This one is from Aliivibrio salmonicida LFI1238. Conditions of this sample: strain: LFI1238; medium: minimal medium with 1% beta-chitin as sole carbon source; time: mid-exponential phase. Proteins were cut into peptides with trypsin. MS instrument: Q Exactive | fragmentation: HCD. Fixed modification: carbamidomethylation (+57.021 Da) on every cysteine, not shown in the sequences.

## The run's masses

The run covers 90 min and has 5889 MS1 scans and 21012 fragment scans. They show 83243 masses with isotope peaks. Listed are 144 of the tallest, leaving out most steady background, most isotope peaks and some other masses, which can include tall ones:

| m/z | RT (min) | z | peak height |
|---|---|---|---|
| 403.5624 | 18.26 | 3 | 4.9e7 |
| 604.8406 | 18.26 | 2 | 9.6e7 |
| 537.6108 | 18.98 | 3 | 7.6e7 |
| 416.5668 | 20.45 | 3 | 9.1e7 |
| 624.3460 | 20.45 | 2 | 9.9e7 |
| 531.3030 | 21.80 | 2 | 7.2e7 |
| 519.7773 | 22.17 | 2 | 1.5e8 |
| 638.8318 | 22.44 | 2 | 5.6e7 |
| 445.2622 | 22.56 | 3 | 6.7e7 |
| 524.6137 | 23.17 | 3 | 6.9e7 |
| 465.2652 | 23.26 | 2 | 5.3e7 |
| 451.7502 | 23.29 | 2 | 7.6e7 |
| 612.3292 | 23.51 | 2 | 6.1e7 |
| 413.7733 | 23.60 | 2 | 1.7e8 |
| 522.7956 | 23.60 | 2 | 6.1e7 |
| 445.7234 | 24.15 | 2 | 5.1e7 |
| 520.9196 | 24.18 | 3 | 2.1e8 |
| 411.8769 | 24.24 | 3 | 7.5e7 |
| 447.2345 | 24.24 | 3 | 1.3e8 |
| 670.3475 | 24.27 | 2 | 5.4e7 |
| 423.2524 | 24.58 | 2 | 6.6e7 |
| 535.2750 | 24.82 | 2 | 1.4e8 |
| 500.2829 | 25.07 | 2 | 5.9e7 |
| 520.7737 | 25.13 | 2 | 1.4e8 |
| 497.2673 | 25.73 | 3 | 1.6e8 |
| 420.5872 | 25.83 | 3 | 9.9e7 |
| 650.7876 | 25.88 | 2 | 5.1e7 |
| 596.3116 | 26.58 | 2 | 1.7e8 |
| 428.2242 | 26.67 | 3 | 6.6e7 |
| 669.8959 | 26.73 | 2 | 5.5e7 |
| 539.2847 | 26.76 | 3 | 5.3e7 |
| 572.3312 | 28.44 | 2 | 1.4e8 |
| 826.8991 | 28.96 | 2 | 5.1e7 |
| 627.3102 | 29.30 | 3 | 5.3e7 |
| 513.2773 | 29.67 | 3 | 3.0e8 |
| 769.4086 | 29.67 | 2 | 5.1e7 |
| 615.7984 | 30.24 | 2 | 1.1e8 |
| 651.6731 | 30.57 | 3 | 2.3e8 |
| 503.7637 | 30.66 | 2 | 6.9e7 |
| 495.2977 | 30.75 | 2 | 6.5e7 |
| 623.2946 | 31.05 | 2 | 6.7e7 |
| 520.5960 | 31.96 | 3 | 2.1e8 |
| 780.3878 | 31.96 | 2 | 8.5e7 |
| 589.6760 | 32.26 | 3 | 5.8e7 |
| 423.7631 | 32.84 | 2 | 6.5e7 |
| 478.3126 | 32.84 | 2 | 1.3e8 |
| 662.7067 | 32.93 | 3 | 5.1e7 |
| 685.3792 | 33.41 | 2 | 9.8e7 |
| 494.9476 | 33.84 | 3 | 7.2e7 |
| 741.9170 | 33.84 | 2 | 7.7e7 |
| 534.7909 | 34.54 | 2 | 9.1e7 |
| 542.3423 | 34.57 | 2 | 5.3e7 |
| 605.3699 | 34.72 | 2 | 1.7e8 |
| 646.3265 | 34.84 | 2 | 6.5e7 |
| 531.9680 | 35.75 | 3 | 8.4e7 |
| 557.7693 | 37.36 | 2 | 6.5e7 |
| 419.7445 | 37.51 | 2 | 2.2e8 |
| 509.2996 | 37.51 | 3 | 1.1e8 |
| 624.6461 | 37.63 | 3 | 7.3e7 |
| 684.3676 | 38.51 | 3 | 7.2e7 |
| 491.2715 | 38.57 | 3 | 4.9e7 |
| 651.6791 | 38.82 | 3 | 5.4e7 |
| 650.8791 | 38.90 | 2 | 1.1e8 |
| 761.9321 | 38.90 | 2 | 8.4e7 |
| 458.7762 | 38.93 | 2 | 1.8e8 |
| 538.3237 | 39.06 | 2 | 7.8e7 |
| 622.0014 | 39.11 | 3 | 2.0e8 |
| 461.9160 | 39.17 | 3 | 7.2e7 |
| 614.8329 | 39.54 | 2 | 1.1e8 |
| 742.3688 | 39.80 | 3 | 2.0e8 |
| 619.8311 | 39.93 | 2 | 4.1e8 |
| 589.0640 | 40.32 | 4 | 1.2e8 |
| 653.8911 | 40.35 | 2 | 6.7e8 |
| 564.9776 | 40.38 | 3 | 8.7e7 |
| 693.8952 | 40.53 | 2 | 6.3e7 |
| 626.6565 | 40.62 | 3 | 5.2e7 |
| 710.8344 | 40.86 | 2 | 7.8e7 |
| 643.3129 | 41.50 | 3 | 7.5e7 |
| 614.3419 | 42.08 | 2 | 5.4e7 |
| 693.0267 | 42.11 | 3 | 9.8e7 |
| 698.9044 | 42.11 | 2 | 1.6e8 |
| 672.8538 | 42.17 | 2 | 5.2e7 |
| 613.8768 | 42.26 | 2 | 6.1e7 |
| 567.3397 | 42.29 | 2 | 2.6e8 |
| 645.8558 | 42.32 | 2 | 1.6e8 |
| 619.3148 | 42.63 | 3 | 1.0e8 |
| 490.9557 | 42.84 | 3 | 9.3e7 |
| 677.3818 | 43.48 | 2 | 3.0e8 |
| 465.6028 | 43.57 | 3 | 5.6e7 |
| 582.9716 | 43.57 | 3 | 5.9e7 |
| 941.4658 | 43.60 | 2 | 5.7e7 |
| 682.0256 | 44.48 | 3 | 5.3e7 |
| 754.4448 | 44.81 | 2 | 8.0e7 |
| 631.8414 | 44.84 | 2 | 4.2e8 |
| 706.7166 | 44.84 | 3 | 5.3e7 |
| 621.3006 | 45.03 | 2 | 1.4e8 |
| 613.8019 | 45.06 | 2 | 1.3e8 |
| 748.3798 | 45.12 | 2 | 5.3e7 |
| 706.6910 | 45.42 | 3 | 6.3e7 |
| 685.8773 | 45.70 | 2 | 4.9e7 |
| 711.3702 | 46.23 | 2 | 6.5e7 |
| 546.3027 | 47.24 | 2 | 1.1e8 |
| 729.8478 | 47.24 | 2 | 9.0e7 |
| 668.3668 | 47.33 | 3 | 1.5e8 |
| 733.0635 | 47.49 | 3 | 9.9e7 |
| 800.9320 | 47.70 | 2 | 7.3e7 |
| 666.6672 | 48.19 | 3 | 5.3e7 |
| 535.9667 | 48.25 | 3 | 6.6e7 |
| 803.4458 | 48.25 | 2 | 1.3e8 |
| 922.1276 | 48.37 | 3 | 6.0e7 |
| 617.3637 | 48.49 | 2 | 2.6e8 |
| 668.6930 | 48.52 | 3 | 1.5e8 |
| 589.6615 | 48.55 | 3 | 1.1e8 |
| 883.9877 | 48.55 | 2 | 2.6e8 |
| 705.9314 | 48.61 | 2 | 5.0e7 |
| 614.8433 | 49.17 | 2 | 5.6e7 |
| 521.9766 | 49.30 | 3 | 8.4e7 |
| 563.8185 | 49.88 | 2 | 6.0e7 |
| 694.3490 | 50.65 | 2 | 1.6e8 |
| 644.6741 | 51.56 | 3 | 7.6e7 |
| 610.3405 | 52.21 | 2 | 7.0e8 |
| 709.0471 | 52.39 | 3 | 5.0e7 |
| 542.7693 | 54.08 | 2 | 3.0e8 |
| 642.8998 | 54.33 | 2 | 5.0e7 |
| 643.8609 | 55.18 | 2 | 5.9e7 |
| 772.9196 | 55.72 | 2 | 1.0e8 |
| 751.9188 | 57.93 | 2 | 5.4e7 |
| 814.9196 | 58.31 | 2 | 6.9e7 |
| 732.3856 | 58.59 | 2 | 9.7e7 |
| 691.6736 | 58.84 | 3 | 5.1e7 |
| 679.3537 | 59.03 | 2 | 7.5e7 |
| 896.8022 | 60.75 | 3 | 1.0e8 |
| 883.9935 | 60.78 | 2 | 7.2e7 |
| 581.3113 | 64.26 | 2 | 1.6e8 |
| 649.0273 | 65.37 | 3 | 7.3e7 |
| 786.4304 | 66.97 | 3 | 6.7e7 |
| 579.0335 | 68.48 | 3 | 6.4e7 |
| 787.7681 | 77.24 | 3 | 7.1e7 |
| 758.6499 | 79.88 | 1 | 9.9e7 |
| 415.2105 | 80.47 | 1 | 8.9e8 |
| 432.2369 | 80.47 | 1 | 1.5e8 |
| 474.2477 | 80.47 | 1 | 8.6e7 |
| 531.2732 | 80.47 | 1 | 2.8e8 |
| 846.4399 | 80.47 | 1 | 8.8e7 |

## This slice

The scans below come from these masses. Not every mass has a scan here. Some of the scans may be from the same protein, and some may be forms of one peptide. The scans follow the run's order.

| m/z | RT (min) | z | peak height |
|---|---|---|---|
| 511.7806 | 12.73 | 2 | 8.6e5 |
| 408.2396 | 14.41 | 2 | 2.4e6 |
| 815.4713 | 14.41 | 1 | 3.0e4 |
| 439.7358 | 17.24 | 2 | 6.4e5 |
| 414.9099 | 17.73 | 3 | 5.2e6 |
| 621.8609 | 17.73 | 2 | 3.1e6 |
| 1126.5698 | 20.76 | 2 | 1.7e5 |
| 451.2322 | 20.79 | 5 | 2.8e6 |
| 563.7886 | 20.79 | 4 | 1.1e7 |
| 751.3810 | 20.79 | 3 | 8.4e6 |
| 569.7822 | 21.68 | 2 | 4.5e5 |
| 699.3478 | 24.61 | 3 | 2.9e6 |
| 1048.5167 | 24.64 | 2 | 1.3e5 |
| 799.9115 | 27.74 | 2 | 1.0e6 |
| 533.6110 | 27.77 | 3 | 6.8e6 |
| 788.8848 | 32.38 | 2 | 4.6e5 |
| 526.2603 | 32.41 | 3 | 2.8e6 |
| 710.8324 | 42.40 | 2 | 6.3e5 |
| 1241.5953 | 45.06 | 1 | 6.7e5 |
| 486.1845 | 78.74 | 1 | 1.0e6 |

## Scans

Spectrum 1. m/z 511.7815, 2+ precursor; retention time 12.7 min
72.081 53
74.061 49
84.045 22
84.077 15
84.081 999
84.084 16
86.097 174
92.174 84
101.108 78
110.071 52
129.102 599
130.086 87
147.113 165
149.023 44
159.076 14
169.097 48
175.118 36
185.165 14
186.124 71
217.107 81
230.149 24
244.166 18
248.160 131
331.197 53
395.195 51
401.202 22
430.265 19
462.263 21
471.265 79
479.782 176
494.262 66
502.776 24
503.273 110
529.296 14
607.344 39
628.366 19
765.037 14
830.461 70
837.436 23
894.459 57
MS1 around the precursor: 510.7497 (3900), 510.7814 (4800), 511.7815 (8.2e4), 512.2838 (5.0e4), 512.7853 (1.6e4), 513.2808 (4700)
Leading candidate: KGTELVM[Oxidation]TK
Estimated confidence: confident, 99%
Annotated peaks:
72.081 53 Imm-V
74.061 49 Imm-T
84.045 22 Imm-E-18
84.077 15 ?
84.081 999 Imm-K-17
84.084 16 ?
86.097 174 Imm-L/I
92.174 84 ?
101.108 78 a1
110.071 52 ?
129.102 599 y1-18
130.086 87 y1-17
147.113 165 y1
149.023 44 ?
159.076 14 ?
169.097 48 b2-17
175.118 36 ?
185.165 14 ?
186.124 71 b2
217.107 81 ?
230.149 24 y2-18
244.166 18 ?
248.160 131 y2
331.197 53 y3-64
395.195 51 y3
401.202 22 internal GTEL
430.265 19 y4-64
462.263 21 ?
471.265 79 ?
479.782 176 p-64(2+)
494.262 66 y4
502.776 24 p-18(2+)
503.273 110 ?
529.296 14 b5
607.344 39 y5
628.366 19 b6
765.037 14 ?
830.461 70 y8-64
837.436 23 y7
894.459 57 y8

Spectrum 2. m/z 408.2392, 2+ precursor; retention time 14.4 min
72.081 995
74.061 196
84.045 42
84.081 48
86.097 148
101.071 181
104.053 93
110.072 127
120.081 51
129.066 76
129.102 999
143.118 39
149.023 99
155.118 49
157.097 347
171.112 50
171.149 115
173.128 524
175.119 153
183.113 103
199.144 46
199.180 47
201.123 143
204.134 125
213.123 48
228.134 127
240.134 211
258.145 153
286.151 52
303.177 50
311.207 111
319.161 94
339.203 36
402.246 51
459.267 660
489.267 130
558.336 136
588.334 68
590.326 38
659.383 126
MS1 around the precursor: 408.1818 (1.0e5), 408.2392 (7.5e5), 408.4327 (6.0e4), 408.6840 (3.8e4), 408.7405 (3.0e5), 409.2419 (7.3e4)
Leading candidate: GVTVGVQR
Estimated confidence: confident, 99%
Annotated peaks:
72.081 995 Imm-V
74.061 196 Imm-T
84.045 42 Imm-Q-17
84.081 48 ?
86.097 148 ?
101.071 181 Imm-Q
104.053 93 ?
110.072 127 ?
120.081 51 ?
129.066 76 ?
129.102 999 a2
143.118 39 ?
149.023 99 ?
155.118 49 ?
157.097 347 b2
171.112 50 ?
171.149 115 ?
173.128 524 internal VT-28
175.119 153 y1
183.113 103 internal VT-18
199.144 46 ?
199.180 47 ?
201.123 143 internal VT
204.134 125 ?
213.123 48 ?
228.134 127 internal VQ
240.134 211 b3-18
258.145 153 b3
286.151 52 y2-17
303.177 50 y2
311.207 111 ?
319.161 94 ?
339.203 36 b4-18
402.246 51 y3
459.267 660 y4
489.267 130 ?
558.336 136 y5
588.334 68 ?
590.326 38 ?
659.383 126 y6

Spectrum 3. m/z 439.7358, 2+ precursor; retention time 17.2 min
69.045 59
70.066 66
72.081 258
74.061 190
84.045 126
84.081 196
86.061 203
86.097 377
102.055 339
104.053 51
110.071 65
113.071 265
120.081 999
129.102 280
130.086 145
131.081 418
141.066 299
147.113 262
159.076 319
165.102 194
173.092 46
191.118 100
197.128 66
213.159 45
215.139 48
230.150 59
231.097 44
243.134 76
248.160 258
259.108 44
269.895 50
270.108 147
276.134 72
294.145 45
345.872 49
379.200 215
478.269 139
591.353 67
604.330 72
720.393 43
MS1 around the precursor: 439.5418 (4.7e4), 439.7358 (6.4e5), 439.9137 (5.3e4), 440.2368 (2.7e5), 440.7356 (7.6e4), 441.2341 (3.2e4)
Leading candidate: GTELVMTK
Estimated confidence: confident, 99%
Annotated peaks:
69.045 59 ?
70.066 66 ?
72.081 258 Imm-V
74.061 190 Imm-T
84.045 126 Imm-E-18
84.081 196 Imm-K-17
86.061 203 ?
86.097 377 Imm-L/I
102.055 339 Imm-E
104.053 51 Imm-M
110.071 65 ?
113.071 265 ?
120.081 999 ?
129.102 280 y1-18
130.086 145 y1-17
131.081 418 a2
141.066 299 b2-18
147.113 262 y1
159.076 319 b2
165.102 194 ?
173.092 46 ?
191.118 100 ?
197.128 66 ?
213.159 45 internal LV
215.139 48 internal EL-28
230.150 59 y2-18
231.097 44 internal TE
243.134 76 internal EL
248.160 258 y2
259.108 44 ?
269.895 50 ?
270.108 147 b3-18
276.134 72 ?
294.145 45 ?
345.872 49 ?
379.200 215 y3
478.269 139 y4
591.353 67 y5
604.330 72 ?
720.393 43 y6

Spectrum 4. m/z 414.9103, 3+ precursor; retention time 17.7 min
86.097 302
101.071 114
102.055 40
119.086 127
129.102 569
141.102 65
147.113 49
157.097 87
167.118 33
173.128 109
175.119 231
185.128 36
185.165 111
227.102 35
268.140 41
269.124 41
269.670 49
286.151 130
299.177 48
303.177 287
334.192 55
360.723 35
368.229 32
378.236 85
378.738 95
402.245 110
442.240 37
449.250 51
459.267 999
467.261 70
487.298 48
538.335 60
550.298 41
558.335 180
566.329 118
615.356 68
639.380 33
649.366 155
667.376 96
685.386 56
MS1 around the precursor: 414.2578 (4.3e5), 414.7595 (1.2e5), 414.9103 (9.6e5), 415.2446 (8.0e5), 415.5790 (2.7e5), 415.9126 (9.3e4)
Relative to scan 2, this peptide measures about 427.25 Da heavier. The peaks in common include that scan's y1, y2, y3, y4 and y5. Shifted by that mass: that scan's b3 to 685.386 (b7 here).
Leading candidate: EGLKGVTVGVQR
Estimated confidence: probable, 90%
Annotated peaks:
86.097 302 Imm-L/I
101.071 114 Imm-Q
102.055 40 a1
119.086 127 ?
129.102 569 internal GV-28
141.102 65 ?
147.113 49 ?
157.097 87 internal GV
167.118 33 ?
173.128 109 ?
175.119 231 y1
185.128 36 ?
185.165 111 ?
227.102 35 ?
268.140 41 ?
269.124 41 ?
269.670 49 ?
286.151 130 y2-17
299.177 48 ?
303.177 287 y2
334.192 55 b7-18(2+)
360.723 35 ?
368.229 32 ?
378.236 85 ?
378.738 95 ?
402.245 110 y3
442.240 37 y4-17
449.250 51 ?
459.267 999 y4
467.261 70 b5-18
487.298 48 ?
538.335 60 ?
550.298 41 ?
558.335 180 y5
566.329 118 b6-18
615.356 68 ?
639.380 33 ?
649.366 155 ?
667.376 96 b7-18
685.386 56 b7

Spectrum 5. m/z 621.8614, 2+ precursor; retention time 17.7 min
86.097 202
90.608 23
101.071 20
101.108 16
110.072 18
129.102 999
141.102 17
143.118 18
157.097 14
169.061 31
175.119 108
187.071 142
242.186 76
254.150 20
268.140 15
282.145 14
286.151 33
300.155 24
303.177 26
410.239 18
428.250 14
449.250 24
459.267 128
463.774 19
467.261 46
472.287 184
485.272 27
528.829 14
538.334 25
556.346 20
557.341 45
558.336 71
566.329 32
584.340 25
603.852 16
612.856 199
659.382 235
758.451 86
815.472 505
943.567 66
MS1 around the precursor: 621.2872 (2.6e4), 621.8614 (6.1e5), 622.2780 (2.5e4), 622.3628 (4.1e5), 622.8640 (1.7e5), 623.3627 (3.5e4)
Same neutral mass as scan 4, in a different charge state and at about the same time. Shared peaks include that scan's y1, y2, y4 and y5.
Leading candidate: EGLKGVTVGVQR
Estimated confidence: confident, 99%
Annotated peaks:
86.097 202 Imm-L/I
90.608 23 ?
101.071 20 Imm-Q
101.108 16 Imm-K
110.072 18 ?
129.102 999 internal GV-28
141.102 17 ?
143.118 18 ?
157.097 14 internal GV
169.061 31 b2-18
175.119 108 y1
187.071 142 b2
242.186 76 internal LK
254.150 20 ?
268.140 15 ?
282.145 14 b3-18
286.151 33 y2-17
300.155 24 b3
303.177 26 y2
410.239 18 b4-18
428.250 14 b4
449.250 24 ?
459.267 128 y4
463.774 19 y9-17(2+)
467.261 46 b5-18
472.287 184 y9(2+)
485.272 27 b5
528.829 14 y10(2+)
538.334 25 ?
556.346 20 a6
557.341 45 y11(2+)
558.336 71 y5
566.329 32 b6-18
584.340 25 b6
603.852 16 ?
612.856 199 p-18(2+)
659.382 235 y6
758.451 86 y7
815.472 505 y8
943.567 66 y9

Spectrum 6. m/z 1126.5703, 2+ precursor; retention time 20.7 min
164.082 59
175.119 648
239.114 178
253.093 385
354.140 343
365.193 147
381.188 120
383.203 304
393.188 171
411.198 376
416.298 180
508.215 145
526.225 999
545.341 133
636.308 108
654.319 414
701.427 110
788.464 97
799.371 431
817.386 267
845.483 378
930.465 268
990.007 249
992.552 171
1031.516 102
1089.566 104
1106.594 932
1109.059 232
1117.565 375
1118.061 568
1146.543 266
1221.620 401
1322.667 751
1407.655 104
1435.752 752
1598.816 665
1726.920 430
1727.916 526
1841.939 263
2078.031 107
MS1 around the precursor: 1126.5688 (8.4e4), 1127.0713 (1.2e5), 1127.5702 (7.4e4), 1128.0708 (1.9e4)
Leading candidate: ATTHDKYLTDNFGSGVELKR
Estimated confidence: confident, 99%
Annotated peaks:
164.082 59 ?
175.119 648 y1
239.114 178 internal TH
253.093 385 internal HD
354.140 343 internal THD
365.193 147 ?
381.188 120 internal HDK
383.203 304 a4
393.188 171 b4-18
411.198 376 b4
416.298 180 y3
508.215 145 b5-18
526.225 999 b5
545.341 133 y4
636.308 108 b6-18
654.319 414 b6
701.427 110 y6
788.464 97 y7
799.371 431 b7-18
817.386 267 b7
845.483 378 y8
930.465 268 b8
990.007 249 y17(2+)
992.552 171 y9
1031.516 102 b9
1089.566 104 y10-17
1106.594 932 y10
1109.059 232 ?
1117.565 375 p-18(2+)
1118.061 568 p-17(2+)
1146.543 266 b10
1221.620 401 y11
1322.667 751 y12
1407.655 104 b12
1435.752 752 y13
1598.816 665 y14
1726.920 430 y15
1727.916 526 y15 13C
1841.939 263 y16
2078.031 107 b19

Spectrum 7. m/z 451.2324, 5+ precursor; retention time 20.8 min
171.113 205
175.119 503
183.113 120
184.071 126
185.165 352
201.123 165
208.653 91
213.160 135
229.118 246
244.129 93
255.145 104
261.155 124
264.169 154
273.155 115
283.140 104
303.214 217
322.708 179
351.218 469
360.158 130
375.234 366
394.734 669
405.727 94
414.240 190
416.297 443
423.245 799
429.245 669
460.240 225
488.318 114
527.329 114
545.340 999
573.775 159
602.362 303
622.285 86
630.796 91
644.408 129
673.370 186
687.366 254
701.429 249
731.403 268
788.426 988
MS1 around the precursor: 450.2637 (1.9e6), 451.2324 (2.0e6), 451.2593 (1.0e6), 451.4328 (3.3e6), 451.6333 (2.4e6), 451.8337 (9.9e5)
The same neutral mass as scan 6, at another charge and at about the same time. Shared peaks include that scan's y1, y3, y4 and y6.
Leading candidate: ATTHDKYLTDNFGSGVELKR
Estimated confidence: confident, 99%
Annotated peaks:
171.113 205 ?
175.119 503 y1
183.113 120 ?
184.071 126 ?
185.165 352 ?
201.123 165 internal VE-28
208.653 91 y3(2+)
213.160 135 ?
229.118 246 internal VE
244.129 93 internal DK
255.145 104 ?
261.155 124 ?
264.169 154 y4-18(2+)
273.155 115 ?
283.140 104 ?
303.214 217 y2
322.708 179 y5(2+)
351.218 469 y6(2+)
360.158 130 ?
375.234 366 ?
394.734 669 y7(2+)
405.727 94 ?
414.240 190 y8-18(2+)
416.297 443 y3
423.245 799 y8(2+)
429.245 669 ?
460.240 225 ?
488.318 114 ?
527.329 114 y4-18
545.340 999 y4
573.775 159 b10(2+)
602.362 303 ?
622.285 86 b11-17(2+)
630.796 91 b11(2+)
644.408 129 y5
673.370 186 ?
687.366 254 ?
701.429 249 y6
731.403 268 ?
788.426 988 ?

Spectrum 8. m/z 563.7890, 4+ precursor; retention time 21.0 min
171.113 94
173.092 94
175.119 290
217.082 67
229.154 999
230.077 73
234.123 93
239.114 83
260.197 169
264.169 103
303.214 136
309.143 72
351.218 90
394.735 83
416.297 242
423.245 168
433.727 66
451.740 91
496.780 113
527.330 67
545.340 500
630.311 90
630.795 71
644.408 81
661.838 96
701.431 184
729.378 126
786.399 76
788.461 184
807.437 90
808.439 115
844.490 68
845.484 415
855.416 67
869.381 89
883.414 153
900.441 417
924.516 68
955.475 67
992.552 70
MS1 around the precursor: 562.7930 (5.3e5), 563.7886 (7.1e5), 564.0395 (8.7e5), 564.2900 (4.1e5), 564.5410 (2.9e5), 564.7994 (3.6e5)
Same neutral mass as scan 6, in a different charge state and at about the same time. Shared peaks include scan 6's y1, y3, y4, y6, y7, y8 and y9.
Leading candidate: ATTHDKYLTDNFGSGVELKR
Estimated confidence: confident, 99%
Annotated peaks:
171.113 94 ?
173.092 94 b2
175.119 290 y1
217.082 67 internal TD
229.154 999 ?
230.077 73 internal DN
234.123 93 ?
239.114 83 internal TH
260.197 169 ?
264.169 103 y4-18(2+)
303.214 136 y2
309.143 72 ?
351.218 90 y6(2+)
394.735 83 y7(2+)
416.297 242 y3
423.245 168 y8(2+)
433.727 66 ?
451.740 91 ?
496.780 113 y9(2+)
527.330 67 y4-18
545.340 500 y4
630.311 90 ?
630.795 71 b11(2+)
644.408 81 y5
661.838 96 y12(2+)
701.431 184 y6
729.378 126 ?
786.399 76 ?
788.461 184 y7
807.437 90 ?
808.439 115 ?
844.490 68 ?
845.484 415 y8
855.416 67 ?
869.381 89 ?
883.414 153 ?
900.441 417 ?
924.516 68 ?
955.475 67 ?
992.552 70 y9

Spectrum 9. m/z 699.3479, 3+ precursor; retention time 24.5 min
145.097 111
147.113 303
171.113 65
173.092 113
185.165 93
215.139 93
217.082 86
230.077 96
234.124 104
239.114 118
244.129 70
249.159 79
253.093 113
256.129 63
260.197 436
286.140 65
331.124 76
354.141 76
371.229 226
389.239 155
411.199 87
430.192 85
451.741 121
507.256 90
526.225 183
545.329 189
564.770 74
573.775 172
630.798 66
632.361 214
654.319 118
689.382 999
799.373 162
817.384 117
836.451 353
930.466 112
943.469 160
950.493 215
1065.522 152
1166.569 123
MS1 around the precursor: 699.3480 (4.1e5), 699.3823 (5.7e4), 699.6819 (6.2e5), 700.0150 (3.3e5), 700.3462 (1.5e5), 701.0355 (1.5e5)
Relative to scan 7, the neutral mass is about 156.10 Da lighter. Shared peaks include that scan's b10(2+) and b11(2+). Moved by the same mass: that scan's y2 to 147.113 (y1 here), y3 to 260.197 (y2 here), y4 to 389.239 (y3 here), y6 to 545.329 (y5 here).
Leading candidate: ATTHDKYLTDNFGSGVELK
Estimated confidence: confident, 99%
Annotated peaks:
145.097 111 a2
147.113 303 y1
171.113 65 ?
173.092 113 b2
185.165 93 ?
215.139 93 internal LT
217.082 86 internal TD
230.077 96 internal DN
234.124 104 ?
239.114 118 internal TH
244.129 70 internal DK
249.159 79 ?
253.093 113 internal HD
256.129 63 b3-18
260.197 436 y2
286.140 65 internal GVE
331.124 76 internal TDN
354.141 76 internal THD
371.229 226 y3-18
389.239 155 y3
411.199 87 b4
430.192 85 ?
451.741 121 ?
507.256 90 b9-18(2+)
526.225 183 b5
545.329 189 y5
564.770 74 b10-18(2+)
573.775 172 b10(2+)
630.798 66 b11(2+)
632.361 214 y6
654.319 118 b6
689.382 999 y7
799.373 162 b7-18
817.384 117 b7
836.451 353 y8
930.466 112 b8
943.469 160 ?
950.493 215 y9
1065.522 152 y10
1166.569 123 y11

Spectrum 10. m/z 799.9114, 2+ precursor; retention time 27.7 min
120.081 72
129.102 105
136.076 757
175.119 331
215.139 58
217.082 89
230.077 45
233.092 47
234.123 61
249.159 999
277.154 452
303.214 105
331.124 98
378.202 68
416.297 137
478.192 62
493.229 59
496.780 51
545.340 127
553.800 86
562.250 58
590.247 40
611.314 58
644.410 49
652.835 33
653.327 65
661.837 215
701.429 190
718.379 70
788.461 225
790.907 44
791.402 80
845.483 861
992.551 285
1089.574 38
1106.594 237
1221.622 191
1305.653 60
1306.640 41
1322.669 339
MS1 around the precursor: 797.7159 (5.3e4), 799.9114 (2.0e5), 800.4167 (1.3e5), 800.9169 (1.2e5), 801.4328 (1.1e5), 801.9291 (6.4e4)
Compared with scan 7, the neutral mass is about 653.32 Da lighter. Shared peaks include scan 7's y1, y2, y3, y4, y5 and y6.
Leading candidate: YLTDNFGSGVELKR
Estimated confidence: confident, 99%
Annotated peaks:
120.081 72 Imm-F
129.102 105 ?
136.076 757 Imm-Y
175.119 331 y1
215.139 58 internal LT
217.082 89 internal TD
230.077 45 internal DN
233.092 47 ?
234.123 61 ?
249.159 999 a2
277.154 452 b2
303.214 105 y2
331.124 98 internal TDN
378.202 68 b3
416.297 137 y3
478.192 62 internal TDNF
493.229 59 b4
496.780 51 y9(2+)
545.340 127 y4
553.800 86 y10(2+)
562.250 58 ?
590.247 40 b5-17
611.314 58 y11(2+)
644.410 49 y5
652.835 33 y12-18(2+)
653.327 65 y12-17(2+)
661.837 215 y12(2+)
701.429 190 y6
718.379 70 y13(2+)
788.461 225 y7
790.907 44 p-18(2+)
791.402 80 p-17(2+)
845.483 861 y8
992.551 285 y9
1089.574 38 y10-17
1106.594 237 y10
1221.622 191 y11
1305.653 60 y12-17
1306.640 41 ?
1322.669 339 y12

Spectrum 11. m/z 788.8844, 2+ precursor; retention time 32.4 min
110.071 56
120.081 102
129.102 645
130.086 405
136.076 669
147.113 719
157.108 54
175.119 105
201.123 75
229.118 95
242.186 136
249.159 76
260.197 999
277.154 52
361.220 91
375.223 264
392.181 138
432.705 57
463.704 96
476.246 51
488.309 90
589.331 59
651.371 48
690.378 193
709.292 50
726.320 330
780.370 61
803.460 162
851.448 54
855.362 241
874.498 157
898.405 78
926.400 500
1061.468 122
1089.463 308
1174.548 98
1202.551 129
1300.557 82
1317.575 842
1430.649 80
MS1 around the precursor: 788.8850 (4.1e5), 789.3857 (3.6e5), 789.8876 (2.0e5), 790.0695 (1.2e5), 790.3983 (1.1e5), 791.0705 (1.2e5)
Leading candidate: RYGSFDEAYLDLK
Estimated confidence: confident, 99%
Annotated peaks:
110.071 56 ?
120.081 102 Imm-F
129.102 645 y1-18
130.086 405 y1-17
136.076 669 Imm-Y
147.113 719 y1
157.108 54 ?
175.119 105 ?
201.123 75 internal LD-28
229.118 95 internal LD
242.186 136 y2-18
249.159 76 internal YL-28
260.197 999 y2
277.154 52 internal YL
361.220 91 ?
375.223 264 y3
392.181 138 internal YLD
432.705 57 ?
463.704 96 b8(2+)
476.246 51 ?
488.309 90 y4
589.331 59 ?
651.371 48 y5
690.378 193 ?
709.292 50 b6-17
726.320 330 b6
780.370 61 p-17(2+)
803.460 162 ?
851.448 54 y7
855.362 241 b7
874.498 157 ?
898.405 78 a8
926.400 500 b8
1061.468 122 a9
1089.463 308 b9
1174.548 98 a10
1202.551 129 b10
1300.557 82 b11-17
1317.575 842 b11
1430.649 80 b12

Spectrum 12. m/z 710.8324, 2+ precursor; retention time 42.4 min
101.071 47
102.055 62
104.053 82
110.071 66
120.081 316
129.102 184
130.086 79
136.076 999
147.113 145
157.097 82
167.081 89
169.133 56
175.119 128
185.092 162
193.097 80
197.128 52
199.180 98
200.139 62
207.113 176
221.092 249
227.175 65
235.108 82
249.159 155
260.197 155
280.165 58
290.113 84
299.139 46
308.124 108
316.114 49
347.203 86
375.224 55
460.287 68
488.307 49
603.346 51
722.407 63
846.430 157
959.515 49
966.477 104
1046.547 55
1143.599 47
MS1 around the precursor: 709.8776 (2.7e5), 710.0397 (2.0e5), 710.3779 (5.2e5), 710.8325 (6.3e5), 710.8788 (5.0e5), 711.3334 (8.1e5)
Against scan 11, this peptide measures about 156.10 Da lighter. Recurring here: that scan's y1, y2, y3 and y4.
Leading candidate: YGSFDEAYLDLK
Estimated confidence: confident, 99%
Annotated peaks:
101.071 47 ?
102.055 62 Imm-E
104.053 82 ?
110.071 66 ?
120.081 316 Imm-F
129.102 184 y1-18
130.086 79 y1-17
136.076 999 Imm-Y
147.113 145 y1
157.097 82 ?
167.081 89 ?
169.133 56 ?
175.119 128 ?
185.092 162 ?
193.097 80 a2
197.128 52 ?
199.180 98 ?
200.139 62 ?
207.113 176 internal SF-28
221.092 249 b2
227.175 65 ?
235.108 82 internal SF
249.159 155 ?
260.197 155 y2
280.165 58 ?
290.113 84 b3-18
299.139 46 ?
308.124 108 b3
316.114 49 internal DEA
347.203 86 ?
375.224 55 y3
460.287 68 ?
488.307 49 y4
603.346 51 ?
722.407 63 y6
846.430 157 ?
959.515 49 ?
966.477 104 y8
1046.547 55 ?
1143.599 47 ?

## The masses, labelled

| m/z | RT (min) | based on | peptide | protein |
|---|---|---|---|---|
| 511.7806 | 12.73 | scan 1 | KGTELVM[Oxidation]TK | aotJ |
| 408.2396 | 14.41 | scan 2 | GVTVGVQR | aotJ |
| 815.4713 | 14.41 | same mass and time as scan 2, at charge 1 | GVTVGVQR | aotJ |
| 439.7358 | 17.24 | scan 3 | GTELVMTK | aotJ |
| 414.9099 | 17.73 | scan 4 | EGLKGVTVGVQR | aotJ |
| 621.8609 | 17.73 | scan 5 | EGLKGVTVGVQR | aotJ |
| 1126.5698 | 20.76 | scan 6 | ATTHDKYLTDNFGSGVELKR | aotJ |
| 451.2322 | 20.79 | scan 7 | ATTHDKYLTDNFGSGVELKR | aotJ |
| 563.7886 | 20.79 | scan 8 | ATTHDKYLTDNFGSGVELKR | aotJ |
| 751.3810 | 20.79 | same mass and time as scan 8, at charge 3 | ATTHDKYLTDNFGSGVELKR | aotJ |
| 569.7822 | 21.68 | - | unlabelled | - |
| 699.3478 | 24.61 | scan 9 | ATTHDKYLTDNFGSGVELK | aotJ |
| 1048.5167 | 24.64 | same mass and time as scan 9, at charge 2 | ATTHDKYLTDNFGSGVELK | aotJ |
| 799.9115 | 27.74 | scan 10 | YLTDNFGSGVELKR | aotJ |
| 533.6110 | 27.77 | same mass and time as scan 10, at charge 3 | YLTDNFGSGVELKR | aotJ |
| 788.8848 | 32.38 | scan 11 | RYGSFDEAYLDLK | aotJ |
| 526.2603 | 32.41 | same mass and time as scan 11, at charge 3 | RYGSFDEAYLDLK | aotJ |
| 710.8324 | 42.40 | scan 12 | YGSFDEAYLDLK | aotJ |
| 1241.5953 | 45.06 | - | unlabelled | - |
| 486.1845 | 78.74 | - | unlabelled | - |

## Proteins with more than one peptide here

- Scans 1, 2, 3, 4, 5, 6, 7, 8, 9, 10, 11 and 12: 9 peptides of Arginine/ornithine periplasmic binding protein-dependent transporter (aotJ, B6EH61). These scans cover residues 119-171 of its 258 residues.